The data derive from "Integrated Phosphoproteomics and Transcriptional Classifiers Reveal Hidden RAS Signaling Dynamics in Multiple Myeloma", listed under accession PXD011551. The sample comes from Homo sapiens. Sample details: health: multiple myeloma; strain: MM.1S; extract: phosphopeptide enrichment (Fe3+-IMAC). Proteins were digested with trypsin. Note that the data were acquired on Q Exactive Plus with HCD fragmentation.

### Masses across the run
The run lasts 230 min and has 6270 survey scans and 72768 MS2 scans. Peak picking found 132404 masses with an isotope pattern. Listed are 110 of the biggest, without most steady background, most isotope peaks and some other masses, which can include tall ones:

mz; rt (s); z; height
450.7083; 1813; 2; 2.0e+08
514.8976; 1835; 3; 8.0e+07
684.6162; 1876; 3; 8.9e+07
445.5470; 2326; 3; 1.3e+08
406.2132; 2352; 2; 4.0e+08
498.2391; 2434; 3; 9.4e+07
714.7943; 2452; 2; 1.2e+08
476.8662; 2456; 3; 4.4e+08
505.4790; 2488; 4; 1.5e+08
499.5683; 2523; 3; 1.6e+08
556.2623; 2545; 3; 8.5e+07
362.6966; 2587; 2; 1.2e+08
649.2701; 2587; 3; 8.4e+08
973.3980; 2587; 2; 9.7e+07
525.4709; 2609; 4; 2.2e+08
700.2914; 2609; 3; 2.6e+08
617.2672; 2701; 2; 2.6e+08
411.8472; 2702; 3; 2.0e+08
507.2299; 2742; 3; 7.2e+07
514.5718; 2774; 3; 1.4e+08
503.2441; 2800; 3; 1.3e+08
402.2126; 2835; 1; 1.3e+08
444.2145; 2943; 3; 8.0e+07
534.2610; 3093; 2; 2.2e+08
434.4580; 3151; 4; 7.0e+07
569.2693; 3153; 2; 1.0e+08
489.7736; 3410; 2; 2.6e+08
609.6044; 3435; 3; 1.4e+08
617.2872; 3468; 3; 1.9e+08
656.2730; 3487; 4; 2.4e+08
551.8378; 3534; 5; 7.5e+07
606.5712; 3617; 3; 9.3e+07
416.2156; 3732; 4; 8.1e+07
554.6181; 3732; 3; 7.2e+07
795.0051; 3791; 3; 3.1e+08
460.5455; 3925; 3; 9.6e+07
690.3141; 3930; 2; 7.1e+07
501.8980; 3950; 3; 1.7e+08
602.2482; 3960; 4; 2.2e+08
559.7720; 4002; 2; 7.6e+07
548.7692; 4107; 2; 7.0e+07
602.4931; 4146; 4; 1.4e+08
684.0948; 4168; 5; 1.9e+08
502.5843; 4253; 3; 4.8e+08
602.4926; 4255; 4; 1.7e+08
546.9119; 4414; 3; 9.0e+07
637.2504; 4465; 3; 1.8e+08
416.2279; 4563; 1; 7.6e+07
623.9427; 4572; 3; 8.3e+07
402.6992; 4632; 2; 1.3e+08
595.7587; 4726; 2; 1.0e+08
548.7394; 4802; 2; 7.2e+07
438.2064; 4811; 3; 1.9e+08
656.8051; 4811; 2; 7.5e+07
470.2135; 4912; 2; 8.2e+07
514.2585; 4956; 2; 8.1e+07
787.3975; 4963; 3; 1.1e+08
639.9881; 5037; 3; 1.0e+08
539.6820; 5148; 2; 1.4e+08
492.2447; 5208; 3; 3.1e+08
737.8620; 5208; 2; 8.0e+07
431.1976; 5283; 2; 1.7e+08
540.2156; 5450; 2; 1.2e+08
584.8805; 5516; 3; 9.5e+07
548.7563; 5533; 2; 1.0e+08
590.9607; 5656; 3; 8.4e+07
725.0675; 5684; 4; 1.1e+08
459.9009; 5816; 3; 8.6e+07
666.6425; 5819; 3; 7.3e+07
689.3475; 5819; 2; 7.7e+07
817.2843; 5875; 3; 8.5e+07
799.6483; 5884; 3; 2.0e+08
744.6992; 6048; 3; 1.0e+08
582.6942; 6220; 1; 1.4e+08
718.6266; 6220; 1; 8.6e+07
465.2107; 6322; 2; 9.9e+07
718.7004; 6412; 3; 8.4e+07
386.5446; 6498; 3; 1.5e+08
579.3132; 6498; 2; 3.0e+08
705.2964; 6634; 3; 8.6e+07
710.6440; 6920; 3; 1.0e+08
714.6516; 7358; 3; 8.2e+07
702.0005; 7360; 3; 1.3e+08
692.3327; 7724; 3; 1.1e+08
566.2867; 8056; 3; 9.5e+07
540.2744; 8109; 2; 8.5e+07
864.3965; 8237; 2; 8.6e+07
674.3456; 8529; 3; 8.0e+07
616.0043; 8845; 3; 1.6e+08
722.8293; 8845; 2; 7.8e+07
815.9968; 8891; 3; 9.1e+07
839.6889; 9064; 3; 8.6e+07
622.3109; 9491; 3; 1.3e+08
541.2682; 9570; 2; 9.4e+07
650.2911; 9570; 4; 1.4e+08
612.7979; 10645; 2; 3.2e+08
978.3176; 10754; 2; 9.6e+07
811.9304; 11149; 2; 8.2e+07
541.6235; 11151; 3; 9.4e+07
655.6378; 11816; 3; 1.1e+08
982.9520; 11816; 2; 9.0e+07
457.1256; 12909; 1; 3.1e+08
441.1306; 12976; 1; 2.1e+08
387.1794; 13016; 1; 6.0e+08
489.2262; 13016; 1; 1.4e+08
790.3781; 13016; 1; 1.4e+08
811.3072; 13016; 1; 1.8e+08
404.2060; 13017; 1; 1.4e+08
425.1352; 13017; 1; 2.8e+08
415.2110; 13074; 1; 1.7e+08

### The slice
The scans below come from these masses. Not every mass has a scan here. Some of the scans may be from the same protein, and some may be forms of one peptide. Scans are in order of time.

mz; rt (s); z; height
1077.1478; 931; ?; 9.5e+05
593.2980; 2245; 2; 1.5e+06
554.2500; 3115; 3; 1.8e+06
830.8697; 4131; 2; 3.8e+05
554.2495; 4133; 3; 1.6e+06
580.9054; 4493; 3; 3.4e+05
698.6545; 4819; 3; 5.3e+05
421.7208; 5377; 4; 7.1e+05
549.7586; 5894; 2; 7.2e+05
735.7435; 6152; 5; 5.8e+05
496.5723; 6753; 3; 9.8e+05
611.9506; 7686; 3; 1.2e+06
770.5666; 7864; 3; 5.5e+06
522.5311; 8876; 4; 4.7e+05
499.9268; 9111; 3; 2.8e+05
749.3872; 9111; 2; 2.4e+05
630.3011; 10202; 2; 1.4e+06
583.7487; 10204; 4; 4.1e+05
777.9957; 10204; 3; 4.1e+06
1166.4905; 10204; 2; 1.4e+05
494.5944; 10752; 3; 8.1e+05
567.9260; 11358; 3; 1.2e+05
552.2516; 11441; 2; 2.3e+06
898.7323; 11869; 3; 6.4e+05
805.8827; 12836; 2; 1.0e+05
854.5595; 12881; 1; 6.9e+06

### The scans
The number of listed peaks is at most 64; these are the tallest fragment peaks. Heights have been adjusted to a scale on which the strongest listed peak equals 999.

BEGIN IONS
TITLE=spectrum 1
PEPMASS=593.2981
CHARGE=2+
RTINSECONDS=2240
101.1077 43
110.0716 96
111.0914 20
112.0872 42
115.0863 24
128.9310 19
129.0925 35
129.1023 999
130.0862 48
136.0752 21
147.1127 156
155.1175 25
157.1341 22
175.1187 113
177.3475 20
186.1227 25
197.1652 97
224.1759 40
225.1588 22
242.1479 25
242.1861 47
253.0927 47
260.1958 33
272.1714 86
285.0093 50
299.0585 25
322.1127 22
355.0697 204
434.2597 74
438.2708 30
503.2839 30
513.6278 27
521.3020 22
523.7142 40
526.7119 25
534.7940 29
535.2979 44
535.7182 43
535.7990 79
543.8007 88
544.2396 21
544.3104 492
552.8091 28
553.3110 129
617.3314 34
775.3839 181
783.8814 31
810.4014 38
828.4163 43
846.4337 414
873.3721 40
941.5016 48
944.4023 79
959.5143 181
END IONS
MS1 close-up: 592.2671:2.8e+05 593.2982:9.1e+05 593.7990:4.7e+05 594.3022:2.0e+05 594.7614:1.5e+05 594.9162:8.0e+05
Ranked matches: {"KLAGTNS(+79.97)SSLK": "75%", "KLAGT(+79.97)NSSSLK": "15%"}
Same sequence; the site is what is uncertain.
Source protein: G protein-regulated inducer of neurite outgrowth 3 (GPRIN3, Q6ZVF9)
Peak labels for the first candidate: {"101.1077": "a1", "129.1023": "y1-H2O", "130.0862": "y1-NH3", "147.1127": "y1", "224.1759": "b2-H2O", "225.1588": "b2-NH3", "242.1479": "int LAG", "242.1861": "b2", "260.1958": "y2", "434.2597": "y4", "503.2839": "y5-H3PO4", "544.3104": "precursor-H3PO4^2+", "617.3314": "y6-H3PO4", "775.3839": "y8-H3PO4", "828.4163": "b9-H3PO4", "846.4337": "y9-H3PO4", "873.3721": "y8", "941.5016": "b10-H3PO4", "944.4023": "y9", "959.5143": "y10-H3PO4"}

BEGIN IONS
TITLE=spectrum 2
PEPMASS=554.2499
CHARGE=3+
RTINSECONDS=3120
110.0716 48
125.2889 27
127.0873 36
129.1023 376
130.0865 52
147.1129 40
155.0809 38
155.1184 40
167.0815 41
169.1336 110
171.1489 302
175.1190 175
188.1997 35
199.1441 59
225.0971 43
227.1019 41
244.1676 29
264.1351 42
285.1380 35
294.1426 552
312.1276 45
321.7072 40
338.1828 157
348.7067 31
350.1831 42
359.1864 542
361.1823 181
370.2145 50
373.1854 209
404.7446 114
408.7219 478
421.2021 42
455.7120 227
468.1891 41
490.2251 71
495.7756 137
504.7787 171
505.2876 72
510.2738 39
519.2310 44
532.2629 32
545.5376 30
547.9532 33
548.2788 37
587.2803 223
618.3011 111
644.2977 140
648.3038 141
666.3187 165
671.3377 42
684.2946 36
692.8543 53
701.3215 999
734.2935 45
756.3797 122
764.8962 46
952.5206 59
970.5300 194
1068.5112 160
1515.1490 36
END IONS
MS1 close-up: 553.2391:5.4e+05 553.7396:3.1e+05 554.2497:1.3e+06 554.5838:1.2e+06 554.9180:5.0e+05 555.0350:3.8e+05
Ranked matches: {"VVSHSSS(+79.97)PVGGPEGER": "60%", "VVSHSS(+79.97)SPVGGPEGER": "25%", "VVS(+79.97)HSSSPVGGPEGER": "10%"}
Same sequence; the site is what is uncertain.
Source protein: G protein-regulated inducer of neurite outgrowth 3 (GPRIN3, Q6ZVF9)
Peak labels for the first candidate: {"110.0716": "imm. H", "127.0873": "int GP-CO", "155.0809": "int GP", "171.1489": "a2", "175.1190": "y1", "199.1441": "b2", "225.0971": "int SH", "227.1019": "int PE", "285.1380": "y5-H2O^2+", "294.1426": "y5^2+", "312.1276": "int SHS", "361.1823": "y3", "490.2251": "y4", "587.2803": "y5", "644.2977": "y6", "666.3187": "b7-H3PO4", "684.2946": "y7-NH3", "701.3215": "y7"}

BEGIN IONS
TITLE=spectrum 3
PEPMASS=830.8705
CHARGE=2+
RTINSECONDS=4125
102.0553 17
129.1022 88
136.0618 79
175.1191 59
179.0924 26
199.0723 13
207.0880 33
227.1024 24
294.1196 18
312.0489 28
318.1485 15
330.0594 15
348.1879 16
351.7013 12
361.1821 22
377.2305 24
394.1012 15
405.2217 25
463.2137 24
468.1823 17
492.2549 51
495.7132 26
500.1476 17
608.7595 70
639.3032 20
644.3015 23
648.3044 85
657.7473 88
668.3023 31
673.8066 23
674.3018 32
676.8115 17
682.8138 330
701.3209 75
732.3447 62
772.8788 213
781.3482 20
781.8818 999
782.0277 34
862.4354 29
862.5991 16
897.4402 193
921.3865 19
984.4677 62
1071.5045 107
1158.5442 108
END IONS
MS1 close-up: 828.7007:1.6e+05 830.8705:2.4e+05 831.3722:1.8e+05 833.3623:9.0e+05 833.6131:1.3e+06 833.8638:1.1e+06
Ranked matches: {"VVS(+79.97)HSSSPVGGPEGER": "98%"}
Source protein: G protein-regulated inducer of neurite outgrowth 3 (GPRIN3, Q6ZVF9)
Peak labels: {"102.0553": "imm. E", "175.1191": "y1", "227.1024": "int PE", "361.1821": "y3", "405.2217": "b4-H3PO4", "492.2549": "b5-H3PO4", "639.3032": "y13-H2O^2+", "644.3015": "y6", "648.3044": "y13^2+", "682.8138": "y14-H3PO4^2+", "701.3209": "y7", "732.3447": "y15-H3PO4^2+", "781.3482": "y15^2+", "781.8818": "precursor-H3PO4^2+", "862.4354": "b9-H3PO4", "897.4402": "y9", "984.4677": "y10", "1071.5045": "y11", "1158.5442": "y12"}

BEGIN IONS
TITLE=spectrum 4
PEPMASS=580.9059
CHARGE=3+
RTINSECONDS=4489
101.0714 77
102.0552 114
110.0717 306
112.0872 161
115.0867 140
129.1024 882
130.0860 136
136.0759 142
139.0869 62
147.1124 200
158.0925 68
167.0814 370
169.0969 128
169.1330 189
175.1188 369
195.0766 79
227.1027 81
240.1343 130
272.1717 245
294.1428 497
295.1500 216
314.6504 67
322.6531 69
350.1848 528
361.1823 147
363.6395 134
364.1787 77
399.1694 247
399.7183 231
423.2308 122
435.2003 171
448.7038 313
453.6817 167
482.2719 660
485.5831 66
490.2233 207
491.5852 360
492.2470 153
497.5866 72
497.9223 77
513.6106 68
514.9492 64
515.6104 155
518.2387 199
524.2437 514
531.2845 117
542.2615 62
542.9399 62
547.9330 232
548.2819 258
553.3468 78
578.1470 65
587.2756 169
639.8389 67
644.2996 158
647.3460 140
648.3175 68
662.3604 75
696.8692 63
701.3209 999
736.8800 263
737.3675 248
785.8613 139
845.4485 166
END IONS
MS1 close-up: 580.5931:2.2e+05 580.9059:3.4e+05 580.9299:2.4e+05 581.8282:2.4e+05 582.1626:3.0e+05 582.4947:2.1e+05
Ranked matches: {"VVSHSS(+79.97)S(+79.97)PVGGPEGER": "35%", "VVSHS(+79.97)SS(+79.97)PVGGPEGER": "30%", "VVS(+79.97)HSSS(+79.97)PVGGPEGER": "15%"}
Same sequence; the site is what is uncertain.
Source protein: G protein-regulated inducer of neurite outgrowth 3 (GPRIN3, Q6ZVF9), if the peptide is right
Peak labels for the first candidate: {"102.0552": "imm. E", "110.0717": "imm. H", "112.0872": "imm. R-NH3", "158.0925": "y1-NH3", "175.1188": "y1", "294.1428": "y5^2+", "322.6531": "y6^2+", "361.1823": "y3", "423.2308": "b4", "490.2233": "y4", "587.2756": "y5", "644.2996": "y6", "701.3209": "y7"}

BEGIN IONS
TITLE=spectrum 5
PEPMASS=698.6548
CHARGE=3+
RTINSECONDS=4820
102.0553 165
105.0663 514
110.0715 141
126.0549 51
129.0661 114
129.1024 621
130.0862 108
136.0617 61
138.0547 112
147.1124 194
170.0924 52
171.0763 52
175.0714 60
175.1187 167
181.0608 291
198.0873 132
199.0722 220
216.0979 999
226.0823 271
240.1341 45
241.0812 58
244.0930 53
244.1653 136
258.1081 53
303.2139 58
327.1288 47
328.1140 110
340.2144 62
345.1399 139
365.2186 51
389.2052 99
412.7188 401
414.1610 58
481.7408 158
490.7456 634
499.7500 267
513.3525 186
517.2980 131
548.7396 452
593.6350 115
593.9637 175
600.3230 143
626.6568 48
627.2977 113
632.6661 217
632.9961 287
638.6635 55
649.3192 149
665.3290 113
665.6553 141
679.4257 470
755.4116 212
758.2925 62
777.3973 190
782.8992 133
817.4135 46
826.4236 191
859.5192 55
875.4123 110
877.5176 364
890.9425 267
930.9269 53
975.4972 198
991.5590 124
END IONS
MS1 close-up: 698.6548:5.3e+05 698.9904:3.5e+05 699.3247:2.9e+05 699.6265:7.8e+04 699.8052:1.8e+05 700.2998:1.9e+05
Ranked matches: {"SQESGGTESAANPTPS(+79.97)PIRK": "90%"}
Source protein: G protein-regulated inducer of neurite outgrowth 3 (GPRIN3, Q6ZVF9)
Peak labels: {"102.0553": "imm. E", "129.1024": "y1-H2O", "130.0862": "y1-NH3", "147.1124": "y1", "198.0873": "b2-H2O", "199.0722": "b2-NH3", "216.0979": "b2", "303.2139": "y2", "327.1288": "b3-H2O", "328.1140": "b3-NH3", "340.2144": "y6-H3PO4^2+", "345.1399": "b3", "389.2052": "y6^2+", "414.1610": "b4-H2O", "513.3525": "y4", "679.4257": "y6-H3PO4", "758.2925": "b8-H2O", "777.3973": "y6", "782.8992": "y16-H3PO4^2+", "826.4236": "y17-H3PO4^2+", "875.4123": "y17^2+", "877.5176": "y8-H3PO4", "890.9425": "y18-H3PO4^2+", "930.9269": "y18-H2O^2+", "975.4972": "y8", "991.5590": "y9-H3PO4"}

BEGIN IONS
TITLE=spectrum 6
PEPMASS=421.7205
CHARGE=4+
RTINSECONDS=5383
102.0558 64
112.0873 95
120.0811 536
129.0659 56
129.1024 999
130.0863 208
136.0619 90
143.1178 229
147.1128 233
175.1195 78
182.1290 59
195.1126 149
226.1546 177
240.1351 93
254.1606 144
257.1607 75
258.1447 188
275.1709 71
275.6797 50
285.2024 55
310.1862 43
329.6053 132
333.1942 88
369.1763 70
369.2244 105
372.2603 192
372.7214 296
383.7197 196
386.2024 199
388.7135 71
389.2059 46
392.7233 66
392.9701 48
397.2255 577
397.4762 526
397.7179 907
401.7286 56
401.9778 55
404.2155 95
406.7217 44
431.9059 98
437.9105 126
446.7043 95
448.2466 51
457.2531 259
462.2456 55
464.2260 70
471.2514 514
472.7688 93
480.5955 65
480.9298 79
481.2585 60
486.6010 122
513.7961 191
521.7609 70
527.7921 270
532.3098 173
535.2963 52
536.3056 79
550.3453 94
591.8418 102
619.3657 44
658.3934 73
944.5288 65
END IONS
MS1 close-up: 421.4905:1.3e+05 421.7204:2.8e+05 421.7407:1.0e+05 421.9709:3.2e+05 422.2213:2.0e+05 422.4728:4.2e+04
Ranked matches: {"RPSRVS(+79.97)EFLKEQK": "50%", "RPS(+79.97)RVSEFLKEQK": "45%"}
Same sequence; the site is what is uncertain.
Source protein: G protein-regulated inducer of neurite outgrowth 3 (GPRIN3, Q6ZVF9)
Peak labels for the first candidate: {"102.0558": "imm. E", "112.0873": "imm. R-NH3", "120.0811": "imm. F", "129.1024": "y1-H2O", "130.0863": "y1-NH3", "147.1128": "y1", "254.1606": "b2", "257.1607": "y2-H2O", "258.1447": "y2-NH3", "275.1709": "y2", "333.1942": "b6-H3PO4^2+", "386.2024": "y3-H2O", "397.2255": "precursor-H3PO4^4+", "397.4762": "precursor-H3PO4^4+ isotope", "397.7179": "b7-H3PO4^2+", "404.2155": "y3", "446.7043": "b7^2+", "471.2514": "b8-H3PO4^2+", "527.7921": "b9-H3PO4^2+", "532.3098": "y4", "591.8418": "b10-H3PO4^2+"}

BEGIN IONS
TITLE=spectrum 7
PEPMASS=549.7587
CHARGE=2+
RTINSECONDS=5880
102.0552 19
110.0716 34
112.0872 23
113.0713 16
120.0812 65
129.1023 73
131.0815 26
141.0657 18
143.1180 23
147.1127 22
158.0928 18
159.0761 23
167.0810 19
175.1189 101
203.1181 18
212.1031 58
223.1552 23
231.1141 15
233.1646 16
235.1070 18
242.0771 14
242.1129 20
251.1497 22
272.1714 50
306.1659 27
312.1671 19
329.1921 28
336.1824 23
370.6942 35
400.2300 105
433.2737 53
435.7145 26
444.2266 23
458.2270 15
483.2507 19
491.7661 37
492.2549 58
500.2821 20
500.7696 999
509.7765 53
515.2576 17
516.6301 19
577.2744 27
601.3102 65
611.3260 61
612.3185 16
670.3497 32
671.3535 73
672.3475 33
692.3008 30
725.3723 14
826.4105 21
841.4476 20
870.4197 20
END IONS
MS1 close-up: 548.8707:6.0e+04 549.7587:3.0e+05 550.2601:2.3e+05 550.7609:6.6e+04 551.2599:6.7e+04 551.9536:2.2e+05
Ranked matches: {"LFS(+79.97)RDAPGR": "99%"}
Source protein: Myelin basic protein (MBP, P02686)
Peak labels: {"112.0872": "imm. R-NH3", "120.0812": "imm. F", "158.0928": "y1-NH3", "175.1189": "y1", "233.1646": "a2", "312.1671": "y3-NH3", "329.1921": "y3", "336.1824": "y6^2+", "370.6942": "y7-H3PO4^2+", "400.2300": "y4", "444.2266": "y8-H3PO4^2+", "500.7696": "precursor-H3PO4^2+", "515.2576": "y5", "601.3102": "b5-H3PO4", "671.3535": "y6", "672.3475": "b6-H3PO4"}

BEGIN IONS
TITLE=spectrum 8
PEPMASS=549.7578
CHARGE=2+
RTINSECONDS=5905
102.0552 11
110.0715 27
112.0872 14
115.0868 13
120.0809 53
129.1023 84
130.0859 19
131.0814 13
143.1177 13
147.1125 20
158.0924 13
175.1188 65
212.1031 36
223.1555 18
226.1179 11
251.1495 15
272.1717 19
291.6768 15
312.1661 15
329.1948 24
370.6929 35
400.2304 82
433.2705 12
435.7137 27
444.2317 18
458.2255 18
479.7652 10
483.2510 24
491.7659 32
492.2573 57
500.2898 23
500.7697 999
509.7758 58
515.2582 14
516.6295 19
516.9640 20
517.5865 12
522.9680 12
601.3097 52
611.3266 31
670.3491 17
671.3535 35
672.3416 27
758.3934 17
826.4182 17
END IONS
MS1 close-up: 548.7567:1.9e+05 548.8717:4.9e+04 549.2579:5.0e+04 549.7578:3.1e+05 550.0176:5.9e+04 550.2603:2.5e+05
Same precursor as scan 7 and at about the same time. Recurring here: scan 7's y1, y3, y4, y5 and y6.
Ranked matches: {"LFS(+79.97)RDAPGR": "99%"}
Source protein: Myelin basic protein (MBP, P02686)
Peak labels: {"112.0872": "imm. R-NH3", "120.0809": "imm. F", "158.0924": "y1-NH3", "175.1188": "y1", "226.1179": "int APG", "312.1661": "y3-NH3", "329.1948": "y3", "370.6929": "y7-H3PO4^2+", "400.2304": "y4", "444.2317": "y8-H3PO4^2+", "500.7697": "precursor-H3PO4^2+", "515.2582": "y5", "601.3097": "b5-H3PO4", "671.3535": "y6", "672.3416": "b6-H3PO4", "826.4182": "b8-H3PO4"}

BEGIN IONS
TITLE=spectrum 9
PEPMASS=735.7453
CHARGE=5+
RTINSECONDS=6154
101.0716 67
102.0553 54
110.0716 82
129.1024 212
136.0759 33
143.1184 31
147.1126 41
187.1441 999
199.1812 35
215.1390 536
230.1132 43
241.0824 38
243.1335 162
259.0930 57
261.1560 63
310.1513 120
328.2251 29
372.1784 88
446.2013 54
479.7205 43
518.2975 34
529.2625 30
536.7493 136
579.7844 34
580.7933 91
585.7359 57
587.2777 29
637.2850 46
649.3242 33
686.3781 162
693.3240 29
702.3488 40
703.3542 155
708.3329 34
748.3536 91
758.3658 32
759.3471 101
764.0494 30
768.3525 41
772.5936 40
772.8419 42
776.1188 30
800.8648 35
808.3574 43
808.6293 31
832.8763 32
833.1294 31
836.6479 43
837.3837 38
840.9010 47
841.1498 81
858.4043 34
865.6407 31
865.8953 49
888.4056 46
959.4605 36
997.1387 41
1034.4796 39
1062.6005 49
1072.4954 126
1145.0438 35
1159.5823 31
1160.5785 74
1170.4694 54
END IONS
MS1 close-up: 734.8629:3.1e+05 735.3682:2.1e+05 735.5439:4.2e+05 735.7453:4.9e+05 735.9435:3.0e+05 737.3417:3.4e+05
Ranked matches: {"TLLEEPSHQHVTQETQAKPGYQPSGES(+79.97)DKENK picked at isotope +2": "75%", "TLLEEPSHQHVTQETQAKPGYQPS(+79.97)GESDKENK picked at isotope +2": "10%"}
Same sequence; the site is what is uncertain.
Source protein: Centrosome-associated protein 350 (CEP350, Q5VT06)
Peak labels for the first candidate: {"101.0716": "imm. Q", "102.0553": "imm. E", "110.0716": "imm. H", "129.1024": "y1-H2O", "136.0759": "imm. Y", "147.1126": "y1", "187.1441": "a2", "215.1390": "b2", "230.1132": "int TQ", "241.0824": "int EE-H2O", "243.1335": "int LE", "259.0930": "int EE", "261.1560": "y2", "328.2251": "b3", "372.1784": "int LEE", "446.2013": "int PGYQ", "518.2975": "y4", "536.7493": "y10-H3PO4^2+", "585.7359": "y10^2+", "702.3488": "y6-H3PO4", "703.3542": "y6-H3PO4 isotope", "759.3471": "y14-H3PO4^2+", "888.4056": "y8-H3PO4", "1072.4954": "y10-H3PO4", "1170.4694": "y10"}

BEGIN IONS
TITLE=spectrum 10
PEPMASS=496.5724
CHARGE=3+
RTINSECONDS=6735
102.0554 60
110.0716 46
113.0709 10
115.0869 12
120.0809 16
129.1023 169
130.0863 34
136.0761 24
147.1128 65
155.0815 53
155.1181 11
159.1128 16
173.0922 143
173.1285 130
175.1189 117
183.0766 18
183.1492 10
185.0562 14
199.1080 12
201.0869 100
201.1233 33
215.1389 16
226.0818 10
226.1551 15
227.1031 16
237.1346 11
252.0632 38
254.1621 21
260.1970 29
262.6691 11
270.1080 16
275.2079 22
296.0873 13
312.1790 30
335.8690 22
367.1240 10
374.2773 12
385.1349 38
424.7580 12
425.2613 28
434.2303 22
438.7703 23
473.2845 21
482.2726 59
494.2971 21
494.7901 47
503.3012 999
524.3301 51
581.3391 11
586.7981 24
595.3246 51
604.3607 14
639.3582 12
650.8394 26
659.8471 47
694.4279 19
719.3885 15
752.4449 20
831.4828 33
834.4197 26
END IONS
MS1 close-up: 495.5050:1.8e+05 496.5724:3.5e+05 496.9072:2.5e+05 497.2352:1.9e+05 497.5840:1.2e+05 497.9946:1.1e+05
Ranked matches: {"AES(+79.97)DPRLDVLHR": "99%"}
Source protein: Centrosome-associated protein 350 (CEP350, Q5VT06)
Peak labels: {"102.0554": "imm. E", "110.0716": "imm. H", "173.0922": "a2", "175.1189": "y1", "183.0766": "b2-H2O", "201.0869": "b2", "254.1621": "int PR", "262.6691": "y4^2+", "270.1080": "b3-H3PO4", "312.1790": "y2", "385.1349": "b4-H3PO4", "425.2613": "y3", "482.2726": "int DPRL", "494.2971": "y8-H2O^2+", "494.7901": "y8-NH3^2+", "503.3012": "y8^2+", "524.3301": "y4", "581.3391": "int PRLDV", "595.3246": "y10-H3PO4^2+", "639.3582": "y5", "659.8471": "y11-H3PO4^2+", "694.4279": "int PRLDVL", "752.4449": "y6"}

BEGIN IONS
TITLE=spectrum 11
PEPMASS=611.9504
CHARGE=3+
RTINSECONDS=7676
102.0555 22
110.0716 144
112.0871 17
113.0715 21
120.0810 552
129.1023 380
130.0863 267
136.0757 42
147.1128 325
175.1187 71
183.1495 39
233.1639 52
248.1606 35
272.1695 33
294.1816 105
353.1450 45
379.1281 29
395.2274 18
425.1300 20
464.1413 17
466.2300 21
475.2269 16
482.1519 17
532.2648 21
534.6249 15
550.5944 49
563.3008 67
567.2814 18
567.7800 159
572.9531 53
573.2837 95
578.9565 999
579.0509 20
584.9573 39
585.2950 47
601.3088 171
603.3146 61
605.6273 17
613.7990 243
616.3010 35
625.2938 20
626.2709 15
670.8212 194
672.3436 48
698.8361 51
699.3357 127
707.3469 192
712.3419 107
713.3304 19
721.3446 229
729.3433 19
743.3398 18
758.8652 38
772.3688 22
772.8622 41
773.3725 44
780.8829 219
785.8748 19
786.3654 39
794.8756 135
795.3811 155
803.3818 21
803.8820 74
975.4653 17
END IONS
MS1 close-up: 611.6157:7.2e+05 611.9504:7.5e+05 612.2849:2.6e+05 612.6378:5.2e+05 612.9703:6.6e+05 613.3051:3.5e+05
Ranked matches: {"LFS(+79.97)RDAPGREDNTFK picked at isotope +1": "99%"}
Source protein: Myelin basic protein (MBP, P02686)
Peak labels: {"102.0555": "imm. E", "112.0871": "imm. R-NH3", "120.0810": "imm. F", "129.1023": "y1-H2O", "130.0863": "y1-NH3", "147.1128": "y1", "233.1639": "a2", "294.1816": "y2", "395.2274": "y3", "475.2269": "y8-NH3^2+", "532.2648": "y9^2+", "567.7800": "y10^2+", "578.9565": "precursor-H3PO4^3+", "601.3088": "b5-H3PO4", "613.7990": "b11-H3PO4^2+", "625.2938": "y11^2+", "670.8212": "b12-H3PO4^2+", "672.3436": "b6-H3PO4", "721.3446": "b13-H3PO4^2+", "794.8756": "b14-H3PO4^2+", "795.3811": "b14-H3PO4^2+ isotope"}

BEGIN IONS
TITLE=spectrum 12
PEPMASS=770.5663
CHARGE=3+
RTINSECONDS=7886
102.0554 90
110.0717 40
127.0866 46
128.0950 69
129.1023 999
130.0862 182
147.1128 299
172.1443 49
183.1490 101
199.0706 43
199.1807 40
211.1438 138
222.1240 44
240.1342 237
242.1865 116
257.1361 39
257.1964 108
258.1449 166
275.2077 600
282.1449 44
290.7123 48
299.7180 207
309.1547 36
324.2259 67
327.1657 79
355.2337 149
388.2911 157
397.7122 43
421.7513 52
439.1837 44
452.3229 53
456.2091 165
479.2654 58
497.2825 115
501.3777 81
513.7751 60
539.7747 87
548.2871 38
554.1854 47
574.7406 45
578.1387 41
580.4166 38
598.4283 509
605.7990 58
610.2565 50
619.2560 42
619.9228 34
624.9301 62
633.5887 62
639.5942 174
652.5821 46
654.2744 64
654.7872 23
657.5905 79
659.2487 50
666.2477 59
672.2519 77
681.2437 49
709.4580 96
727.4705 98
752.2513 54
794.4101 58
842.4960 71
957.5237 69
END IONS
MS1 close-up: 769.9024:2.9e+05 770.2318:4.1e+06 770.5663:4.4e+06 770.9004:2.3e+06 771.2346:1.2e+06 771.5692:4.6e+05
Ranked matches: unknown

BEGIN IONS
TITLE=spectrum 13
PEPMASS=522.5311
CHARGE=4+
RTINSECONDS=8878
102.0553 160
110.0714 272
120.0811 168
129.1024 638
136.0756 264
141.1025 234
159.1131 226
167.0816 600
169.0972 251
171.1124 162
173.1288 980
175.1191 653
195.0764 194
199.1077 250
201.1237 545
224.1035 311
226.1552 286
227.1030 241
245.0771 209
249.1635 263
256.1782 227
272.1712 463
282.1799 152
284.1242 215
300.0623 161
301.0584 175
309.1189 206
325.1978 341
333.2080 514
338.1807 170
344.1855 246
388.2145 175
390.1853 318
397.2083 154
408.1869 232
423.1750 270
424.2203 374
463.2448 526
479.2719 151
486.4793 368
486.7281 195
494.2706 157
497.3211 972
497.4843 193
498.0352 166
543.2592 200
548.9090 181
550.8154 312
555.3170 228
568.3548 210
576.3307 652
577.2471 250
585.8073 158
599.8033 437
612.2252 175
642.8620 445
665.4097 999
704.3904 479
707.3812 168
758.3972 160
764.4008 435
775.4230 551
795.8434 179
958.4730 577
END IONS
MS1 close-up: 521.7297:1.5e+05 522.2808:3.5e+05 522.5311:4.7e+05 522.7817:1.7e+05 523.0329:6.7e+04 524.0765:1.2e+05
Ranked matches: {"VRS(+79.97)PGPKPEGLLAQLC(+57.02)KR picked at isotope +1": "99%"}
Source protein: Centrosome-associated protein 350 (CEP350, Q5VT06)
Peak labels: {"102.0553": "imm. E", "120.0811": "b2-NH3^2+", "175.1191": "y1", "256.1782": "b2", "284.1242": "int PEG", "325.1978": "b3-H3PO4", "344.1855": "y5-NH3^2+", "388.2145": "y6^2+", "397.2083": "int PEGL", "423.1750": "b3", "463.2448": "y3", "479.2719": "b5-H3PO4", "494.2706": "b10-H3PO4^2+", "543.2592": "b10^2+", "550.8154": "b11-H3PO4^2+", "555.3170": "y15^3+", "576.3307": "y4", "577.2471": "b5", "585.8073": "y10-NH3^2+", "599.8033": "b11^2+", "642.8620": "y11^2+", "704.3904": "y5", "758.3972": "y6-NH3", "775.4230": "y6"}

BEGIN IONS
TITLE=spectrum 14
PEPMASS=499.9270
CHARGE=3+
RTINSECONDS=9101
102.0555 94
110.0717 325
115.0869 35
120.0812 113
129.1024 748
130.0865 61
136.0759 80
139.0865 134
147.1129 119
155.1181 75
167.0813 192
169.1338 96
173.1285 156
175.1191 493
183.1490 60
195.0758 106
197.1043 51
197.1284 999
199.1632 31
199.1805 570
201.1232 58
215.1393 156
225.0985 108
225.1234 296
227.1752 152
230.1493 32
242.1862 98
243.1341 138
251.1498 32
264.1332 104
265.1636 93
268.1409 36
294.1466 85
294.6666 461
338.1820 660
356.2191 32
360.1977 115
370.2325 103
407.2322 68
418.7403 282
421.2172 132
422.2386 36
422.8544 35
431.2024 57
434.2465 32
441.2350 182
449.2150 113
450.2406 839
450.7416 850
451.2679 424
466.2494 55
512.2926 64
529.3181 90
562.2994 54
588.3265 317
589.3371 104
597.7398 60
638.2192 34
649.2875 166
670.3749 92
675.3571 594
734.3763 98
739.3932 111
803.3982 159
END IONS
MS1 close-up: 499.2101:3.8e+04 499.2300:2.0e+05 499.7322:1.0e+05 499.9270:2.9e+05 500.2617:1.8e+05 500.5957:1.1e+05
Ranked matches: {"LLELKS(+79.97)PTELM(+15.99)K": "90%"}
Source protein: Centrosome-associated protein 350 (CEP350, Q5VT06)
Peak labels: {"102.0555": "imm. E", "129.1024": "y1-H2O", "130.0865": "y1-NH3", "147.1129": "y1", "199.1805": "a2", "227.1752": "b2", "230.1493": "y2-CH4SO", "294.1466": "y2", "356.2191": "b3", "407.2322": "y3", "466.2494": "y8-H3PO4^2+", "670.3749": "y6-CH4SO", "734.3763": "y6", "803.3982": "y7-H3PO4"}

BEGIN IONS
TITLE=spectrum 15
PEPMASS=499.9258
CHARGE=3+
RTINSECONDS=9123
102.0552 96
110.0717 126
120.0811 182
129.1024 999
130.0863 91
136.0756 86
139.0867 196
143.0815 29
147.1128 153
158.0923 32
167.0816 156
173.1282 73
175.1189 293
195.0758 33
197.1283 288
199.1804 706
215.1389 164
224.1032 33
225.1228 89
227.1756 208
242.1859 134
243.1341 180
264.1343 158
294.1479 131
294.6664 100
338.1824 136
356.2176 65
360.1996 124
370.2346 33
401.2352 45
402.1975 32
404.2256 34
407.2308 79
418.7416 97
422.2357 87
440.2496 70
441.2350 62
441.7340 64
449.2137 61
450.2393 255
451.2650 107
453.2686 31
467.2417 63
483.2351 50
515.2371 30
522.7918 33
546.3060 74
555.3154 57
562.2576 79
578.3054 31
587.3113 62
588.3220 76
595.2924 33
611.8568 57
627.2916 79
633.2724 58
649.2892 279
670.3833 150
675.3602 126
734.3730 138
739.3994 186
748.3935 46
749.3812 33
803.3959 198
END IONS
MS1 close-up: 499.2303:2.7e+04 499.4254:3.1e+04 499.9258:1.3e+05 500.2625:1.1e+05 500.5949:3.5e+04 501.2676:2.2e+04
The same precursor as scan 14 and at about the same time. The peaks in common include scan 14's b2, b3, y1, y2, y3 and y6.
Ranked matches: {"LLELKS(+79.97)PTELM(+15.99)K": "99%"}
Source protein: Centrosome-associated protein 350 (CEP350, Q5VT06)
Peak labels: {"102.0552": "imm. E", "129.1024": "y1-H2O", "130.0863": "y1-NH3", "147.1128": "y1", "199.1804": "a2", "227.1756": "b2", "294.1479": "y2", "356.2176": "b3", "402.1975": "y7-H3PO4^2+", "407.2308": "y3", "441.2350": "int PTEL", "483.2351": "y8-CH4SO^2+", "515.2371": "y8^2+", "522.7918": "y9-H3PO4^2+", "587.3113": "y10-H3PO4^2+", "627.2916": "y10-H2O^2+", "734.3730": "y6", "749.3812": "precursor^2+", "803.3959": "y7-H3PO4"}

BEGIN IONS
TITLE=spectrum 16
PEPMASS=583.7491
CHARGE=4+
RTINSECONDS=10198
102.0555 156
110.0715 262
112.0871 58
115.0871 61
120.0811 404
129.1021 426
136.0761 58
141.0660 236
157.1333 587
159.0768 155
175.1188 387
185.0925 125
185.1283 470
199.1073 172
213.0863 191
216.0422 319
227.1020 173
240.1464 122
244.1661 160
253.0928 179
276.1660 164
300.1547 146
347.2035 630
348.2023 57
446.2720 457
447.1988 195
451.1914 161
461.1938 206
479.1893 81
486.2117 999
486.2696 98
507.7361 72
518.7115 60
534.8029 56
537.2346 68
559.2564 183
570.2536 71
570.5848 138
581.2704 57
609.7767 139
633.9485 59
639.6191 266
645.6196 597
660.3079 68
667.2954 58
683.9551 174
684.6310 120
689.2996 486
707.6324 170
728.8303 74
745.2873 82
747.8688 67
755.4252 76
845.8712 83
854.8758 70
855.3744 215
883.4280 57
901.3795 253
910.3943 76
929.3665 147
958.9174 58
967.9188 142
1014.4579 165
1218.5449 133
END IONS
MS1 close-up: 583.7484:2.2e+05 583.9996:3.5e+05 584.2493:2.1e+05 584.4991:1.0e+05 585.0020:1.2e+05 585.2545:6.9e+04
Ranked matches: {"IADPEHDHTGFLT(+79.97)EY(+79.97)VATR": "99%"}
Source protein: Mitogen-activated protein kinase 3 (MAPK3, P27361)
Peak labels: {"102.0555": "imm. E", "110.0715": "imm. H", "112.0871": "imm. R-NH3", "120.0811": "imm. F", "136.0761": "imm. Y", "141.0660": "int TG-H2O", "157.1333": "a2", "159.0768": "int TG", "175.1188": "y1", "185.0925": "int DP-CO", "185.1283": "b2", "199.1073": "int PE-CO", "213.0863": "int DP", "216.0422": "imm. Y(ph)", "227.1020": "int PE", "253.0928": "int HD", "276.1660": "y2", "300.1547": "b3", "347.2035": "y3", "446.2720": "y4", "451.1914": "y7-H3PO4^2+", "479.1893": "int DPEH", "507.7361": "y8-H3PO4^2+", "537.2346": "b10^2+", "559.2564": "precursor-H3PO4^4+", "581.2704": "y9-H3PO4^2+", "609.7767": "y10-H3PO4^2+", "660.3079": "y11-H3PO4^2+", "689.2996": "y5", "728.8303": "y12-H3PO4^2+", "854.8758": "y14-H3PO4^2+", "901.3795": "y7-H3PO4", "967.9188": "y16-H3PO4^2+", "1014.4579": "y8-H3PO4", "1218.5449": "y10-H3PO4"}

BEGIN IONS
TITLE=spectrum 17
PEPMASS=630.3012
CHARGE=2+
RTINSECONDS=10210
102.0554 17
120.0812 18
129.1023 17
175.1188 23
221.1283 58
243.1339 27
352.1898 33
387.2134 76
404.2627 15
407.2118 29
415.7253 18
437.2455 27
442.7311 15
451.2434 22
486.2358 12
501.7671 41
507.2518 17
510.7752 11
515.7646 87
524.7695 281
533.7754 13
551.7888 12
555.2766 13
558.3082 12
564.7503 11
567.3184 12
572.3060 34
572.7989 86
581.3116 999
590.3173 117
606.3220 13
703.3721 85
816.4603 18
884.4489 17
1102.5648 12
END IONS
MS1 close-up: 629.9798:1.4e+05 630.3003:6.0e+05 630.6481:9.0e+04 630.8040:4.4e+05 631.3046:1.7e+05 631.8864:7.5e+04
Ranked matches: no peptide assigned

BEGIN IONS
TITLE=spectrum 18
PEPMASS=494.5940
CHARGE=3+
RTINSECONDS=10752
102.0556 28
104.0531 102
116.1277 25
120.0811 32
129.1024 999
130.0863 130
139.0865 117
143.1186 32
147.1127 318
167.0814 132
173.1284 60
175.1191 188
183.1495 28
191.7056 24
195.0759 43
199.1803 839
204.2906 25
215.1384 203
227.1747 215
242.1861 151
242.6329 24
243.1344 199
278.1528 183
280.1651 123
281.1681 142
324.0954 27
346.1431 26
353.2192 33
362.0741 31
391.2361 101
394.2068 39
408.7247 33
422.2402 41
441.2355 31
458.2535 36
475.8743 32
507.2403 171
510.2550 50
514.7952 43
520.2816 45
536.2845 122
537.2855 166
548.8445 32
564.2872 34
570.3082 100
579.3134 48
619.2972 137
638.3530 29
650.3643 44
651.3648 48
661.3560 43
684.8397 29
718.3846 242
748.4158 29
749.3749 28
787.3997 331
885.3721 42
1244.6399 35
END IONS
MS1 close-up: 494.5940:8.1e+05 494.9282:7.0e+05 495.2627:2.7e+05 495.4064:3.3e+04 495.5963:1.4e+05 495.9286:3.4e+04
Against scan 15, this peptide measures about 16.00 Da lighter. Shared peaks include scan 15's b2 and y1. Moved by the same mass, divided by the ion's charge: that scan's y2 to 278.1528, y3 to 391.2361, y6 to 718.3846, y8^2+ to 507.2403.
Ranked matches: {"LLELKS(+79.97)PTELMK": "99%"}
Source protein: Centrosome-associated protein 350 (CEP350, Q5VT06)
Peak labels: {"102.0556": "imm. E", "104.0531": "imm. M", "129.1024": "y1-H2O", "130.0863": "y1-NH3", "147.1127": "y1", "199.1803": "a2", "215.1384": "int LE-CO", "227.1747": "b2", "242.1861": "int LK", "243.1344": "int LE", "278.1528": "y2", "391.2361": "y3", "394.2068": "y7-H3PO4^2+", "441.2355": "int PTEL", "458.2535": "y8-H3PO4^2+", "507.2403": "y8^2+", "514.7952": "y9-H3PO4^2+", "520.2816": "y4", "579.3134": "y10-H3PO4^2+", "619.2972": "y10-H2O^2+", "684.8397": "y11^2+", "718.3846": "y6", "787.3997": "y7-H3PO4", "885.3721": "y7"}

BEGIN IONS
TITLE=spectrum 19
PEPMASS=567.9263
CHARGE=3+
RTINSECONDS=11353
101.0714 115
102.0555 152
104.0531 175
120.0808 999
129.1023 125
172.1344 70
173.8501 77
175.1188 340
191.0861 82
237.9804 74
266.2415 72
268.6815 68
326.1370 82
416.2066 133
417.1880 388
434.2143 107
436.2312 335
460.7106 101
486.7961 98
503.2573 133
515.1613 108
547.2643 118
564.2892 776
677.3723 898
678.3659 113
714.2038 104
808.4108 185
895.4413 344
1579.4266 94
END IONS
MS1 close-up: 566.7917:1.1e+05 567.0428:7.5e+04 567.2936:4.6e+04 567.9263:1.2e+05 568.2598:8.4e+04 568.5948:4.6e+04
Ranked matches: {"QHS(+79.97)VFQSMLQNFR": "95%"}
Source protein: G protein-regulated inducer of neurite outgrowth 3 (GPRIN3, Q6ZVF9)
Peak labels: {"101.0714": "a1", "104.0531": "imm. M", "120.0808": "imm. F", "175.1188": "y1", "434.2143": "b4-H3PO4", "436.2312": "y3", "503.2573": "int LQNF", "515.1613": "b4-NH3", "547.2643": "y4-NH3", "564.2892": "y4", "677.3723": "y5", "808.4108": "y6", "895.4413": "y7"}

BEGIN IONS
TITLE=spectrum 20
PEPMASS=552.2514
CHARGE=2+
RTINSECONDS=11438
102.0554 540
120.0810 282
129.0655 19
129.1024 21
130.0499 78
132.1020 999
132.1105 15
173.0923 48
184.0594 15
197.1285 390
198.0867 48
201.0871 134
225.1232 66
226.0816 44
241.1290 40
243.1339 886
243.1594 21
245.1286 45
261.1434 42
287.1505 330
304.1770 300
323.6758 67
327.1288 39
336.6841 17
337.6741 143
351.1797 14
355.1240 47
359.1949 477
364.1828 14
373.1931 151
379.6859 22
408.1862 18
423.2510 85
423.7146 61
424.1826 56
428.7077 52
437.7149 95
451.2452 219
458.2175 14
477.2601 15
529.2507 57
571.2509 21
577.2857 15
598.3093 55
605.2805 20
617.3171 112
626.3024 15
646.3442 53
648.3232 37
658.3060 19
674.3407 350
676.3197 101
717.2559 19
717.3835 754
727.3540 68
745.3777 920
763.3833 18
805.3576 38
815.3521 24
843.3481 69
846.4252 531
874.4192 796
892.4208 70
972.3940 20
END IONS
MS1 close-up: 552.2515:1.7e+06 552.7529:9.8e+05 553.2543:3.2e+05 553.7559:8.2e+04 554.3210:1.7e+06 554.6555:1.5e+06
Ranked matches: {"FRFPS(+79.97)GAEL": "99%"}
Source protein: Transmembrane channel-like protein 8 (TMC8, Q8IU68)
Peak labels: {"102.0554": "imm. E", "120.0810": "imm. F", "129.0655": "int GA", "132.1020": "y1", "173.0923": "int AE-CO", "201.0871": "int AE", "243.1339": "y2-H2O", "245.1286": "int FP", "261.1434": "y2", "287.1505": "b2-NH3", "304.1770": "b2", "337.6741": "b6-H3PO4^2+", "373.1931": "b7-H3PO4^2+", "423.2510": "a3", "437.7149": "b8-H3PO4^2+", "451.2452": "b3", "458.2175": "y5-H3PO4", "617.3171": "b5-H3PO4", "674.3407": "b6-H3PO4", "745.3777": "b7-H3PO4", "843.3481": "b7", "874.4192": "b8-H3PO4", "972.3940": "b8"}

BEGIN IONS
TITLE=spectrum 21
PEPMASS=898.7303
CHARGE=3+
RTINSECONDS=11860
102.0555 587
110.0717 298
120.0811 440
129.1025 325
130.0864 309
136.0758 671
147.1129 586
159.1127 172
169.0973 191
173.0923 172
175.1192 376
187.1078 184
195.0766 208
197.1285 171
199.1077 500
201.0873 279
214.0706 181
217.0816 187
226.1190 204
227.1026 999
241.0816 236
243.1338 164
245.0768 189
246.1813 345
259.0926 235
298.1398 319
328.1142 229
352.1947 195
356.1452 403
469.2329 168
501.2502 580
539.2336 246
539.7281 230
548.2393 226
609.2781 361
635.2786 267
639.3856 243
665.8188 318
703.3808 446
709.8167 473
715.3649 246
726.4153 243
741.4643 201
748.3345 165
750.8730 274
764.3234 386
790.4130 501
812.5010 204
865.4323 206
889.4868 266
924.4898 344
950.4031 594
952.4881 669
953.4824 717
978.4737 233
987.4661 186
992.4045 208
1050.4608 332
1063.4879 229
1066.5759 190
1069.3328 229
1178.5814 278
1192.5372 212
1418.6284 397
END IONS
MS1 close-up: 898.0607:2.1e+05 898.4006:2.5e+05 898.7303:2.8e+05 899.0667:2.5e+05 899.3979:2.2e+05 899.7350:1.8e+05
Ranked matches: {"SVS(+79.97)SERAPGVPEPEELWEAEMER": "35%", "S(+79.97)VSSERAPGVPEPEELWEAEMER": "30%", "SVSS(+79.97)ERAPGVPEPEELWEAEMER": "20%"}
Same sequence; the site is what is uncertain.
Source protein: Transmembrane channel-like protein 8 (TMC8, Q8IU68)
Peak labels for the first candidate: {"102.0555": "imm. E", "159.1127": "a2", "169.0973": "b2-H2O", "175.1192": "y1", "187.1078": "b2", "226.1190": "int APG", "356.1452": "int EPE", "469.2329": "int PEEL", "635.2786": "y5", "709.8167": "y11^2+", "764.3234": "y6", "950.4031": "y7", "952.4881": "b10-H3PO4", "1050.4608": "b10", "1063.4879": "y8", "1178.5814": "b12-H3PO4", "1192.5372": "y9", "1418.6284": "y11"}

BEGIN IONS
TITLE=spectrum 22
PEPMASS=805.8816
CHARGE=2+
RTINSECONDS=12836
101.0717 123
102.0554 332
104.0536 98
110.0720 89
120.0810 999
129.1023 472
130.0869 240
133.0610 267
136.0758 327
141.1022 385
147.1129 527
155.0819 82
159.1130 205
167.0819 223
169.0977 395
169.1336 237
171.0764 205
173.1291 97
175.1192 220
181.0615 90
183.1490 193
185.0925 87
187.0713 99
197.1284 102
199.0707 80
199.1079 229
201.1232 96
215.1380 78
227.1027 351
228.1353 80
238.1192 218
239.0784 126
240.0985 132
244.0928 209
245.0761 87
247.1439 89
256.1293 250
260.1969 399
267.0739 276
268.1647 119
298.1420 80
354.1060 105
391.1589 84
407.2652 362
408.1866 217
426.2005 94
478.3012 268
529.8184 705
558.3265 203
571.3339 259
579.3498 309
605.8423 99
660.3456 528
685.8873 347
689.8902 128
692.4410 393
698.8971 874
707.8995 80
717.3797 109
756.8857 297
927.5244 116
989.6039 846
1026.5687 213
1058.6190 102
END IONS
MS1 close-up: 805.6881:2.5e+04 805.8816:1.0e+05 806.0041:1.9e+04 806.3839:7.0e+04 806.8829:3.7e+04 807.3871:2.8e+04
Ranked matches: {"S(+79.97)VSTS(+79.97)PSILTAFLK": "95%"}
Source protein: G protein-regulated inducer of neurite outgrowth 3 (GPRIN3, Q6ZVF9)
Peak labels: {"120.0810": "imm. F", "129.1023": "y1-H2O", "130.0869": "y1-NH3", "147.1129": "y1", "167.0819": "int PS-H2O", "169.0977": "b2-H3PO4", "173.1291": "int SI-CO", "185.0925": "int PS", "197.1284": "int LT-H2O", "201.1232": "int SI", "215.1380": "int LT", "239.0784": "a2", "256.1293": "b3-H3PO4", "260.1969": "y2", "267.0739": "b2", "354.1060": "b3", "407.2652": "y3", "478.3012": "y4", "529.8184": "y10-H3PO4^2+", "579.3498": "y5", "756.8857": "precursor-H3PO4^2+", "989.6039": "y9", "1058.6190": "y10-H3PO4"}

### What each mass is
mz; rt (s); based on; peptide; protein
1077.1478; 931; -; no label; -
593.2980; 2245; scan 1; KLAGTNS(+79.97)SSLK (site uncertain); GPRIN3
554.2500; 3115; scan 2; VVSHSSS(+79.97)PVGGPEGER (site uncertain); GPRIN3
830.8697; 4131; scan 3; VVS(+79.97)HSSSPVGGPEGER; GPRIN3
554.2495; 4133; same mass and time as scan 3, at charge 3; VVS(+79.97)HSSSPVGGPEGER; GPRIN3
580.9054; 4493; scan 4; VVSHSS(+79.97)S(+79.97)PVGGPEGER (only a guess); GPRIN3, if the peptide is right
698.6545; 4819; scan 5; SQESGGTESAANPTPS(+79.97)PIRK; GPRIN3
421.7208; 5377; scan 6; RPSRVS(+79.97)EFLKEQK (site uncertain); GPRIN3
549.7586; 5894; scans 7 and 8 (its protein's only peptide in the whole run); LFS(+79.97)RDAPGR; MBP (rests on one peptide)
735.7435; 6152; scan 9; TLLEEPSHQHVTQETQAKPGYQPSGES(+79.97)DKENK picked at isotope +2 (site uncertain); CEP350
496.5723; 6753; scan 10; AES(+79.97)DPRLDVLHR; CEP350
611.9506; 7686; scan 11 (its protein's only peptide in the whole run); LFS(+79.97)RDAPGREDNTFK picked at isotope +1; MBP (rests on one peptide)
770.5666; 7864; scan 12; no label; -
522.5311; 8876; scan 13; VRS(+79.97)PGPKPEGLLAQLC(+57.02)KR picked at isotope +1; CEP350
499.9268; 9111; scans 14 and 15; LLELKS(+79.97)PTELM(+15.99)K; CEP350
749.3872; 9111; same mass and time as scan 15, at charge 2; LLELKS(+79.97)PTELM(+15.99)K; CEP350
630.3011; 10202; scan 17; no label; -
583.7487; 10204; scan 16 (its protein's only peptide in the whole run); IADPEHDHTGFLT(+79.97)EY(+79.97)VATR; MAPK3 (rests on one peptide)
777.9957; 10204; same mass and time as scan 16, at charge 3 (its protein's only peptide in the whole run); IADPEHDHTGFLT(+79.97)EY(+79.97)VATR; MAPK3 (rests on one peptide)
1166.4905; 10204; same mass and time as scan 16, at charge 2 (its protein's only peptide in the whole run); IADPEHDHTGFLT(+79.97)EY(+79.97)VATR; MAPK3 (rests on one peptide)
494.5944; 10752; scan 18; LLELKS(+79.97)PTELMK; CEP350
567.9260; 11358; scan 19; QHS(+79.97)VFQSMLQNFR; GPRIN3
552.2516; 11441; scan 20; FRFPS(+79.97)GAEL; TMC8
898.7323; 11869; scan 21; SVS(+79.97)SERAPGVPEPEELWEAEMER (site uncertain); TMC8
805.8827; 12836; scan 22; S(+79.97)VSTS(+79.97)PSILTAFLK; GPRIN3
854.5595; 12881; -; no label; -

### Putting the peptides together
- Scans 1, 2, 3, 5, 6, 19 and 22: 6 peptides of G protein-regulated inducer of neurite outgrowth 3 (GPRIN3, Q6ZVF9). These scans cover residues 208-223, 332-345, 454-464, 568-587, 634-646 and 749-761 of its 776 residues. Scan 4 may belong here too.
- Scans 7, 8 and 11: 2 peptides of Myelin basic protein (MBP, P02686). These scans cover residues 94-108 of its 304 residues.
- Scans 9, 10, 13, 14, 15 and 18: 4 peptides of Centrosome-associated protein 350 (CEP350, Q5VT06). These scans cover residues 471-482, 669-700, 937-954 and 2455-2466 of its 3117 residues.
- Scans 20 and 21: 2 peptides of Transmembrane channel-like protein 8 (TMC8, Q8IU68). These scans cover residues 6-28 and 718-726 of its 726 residues.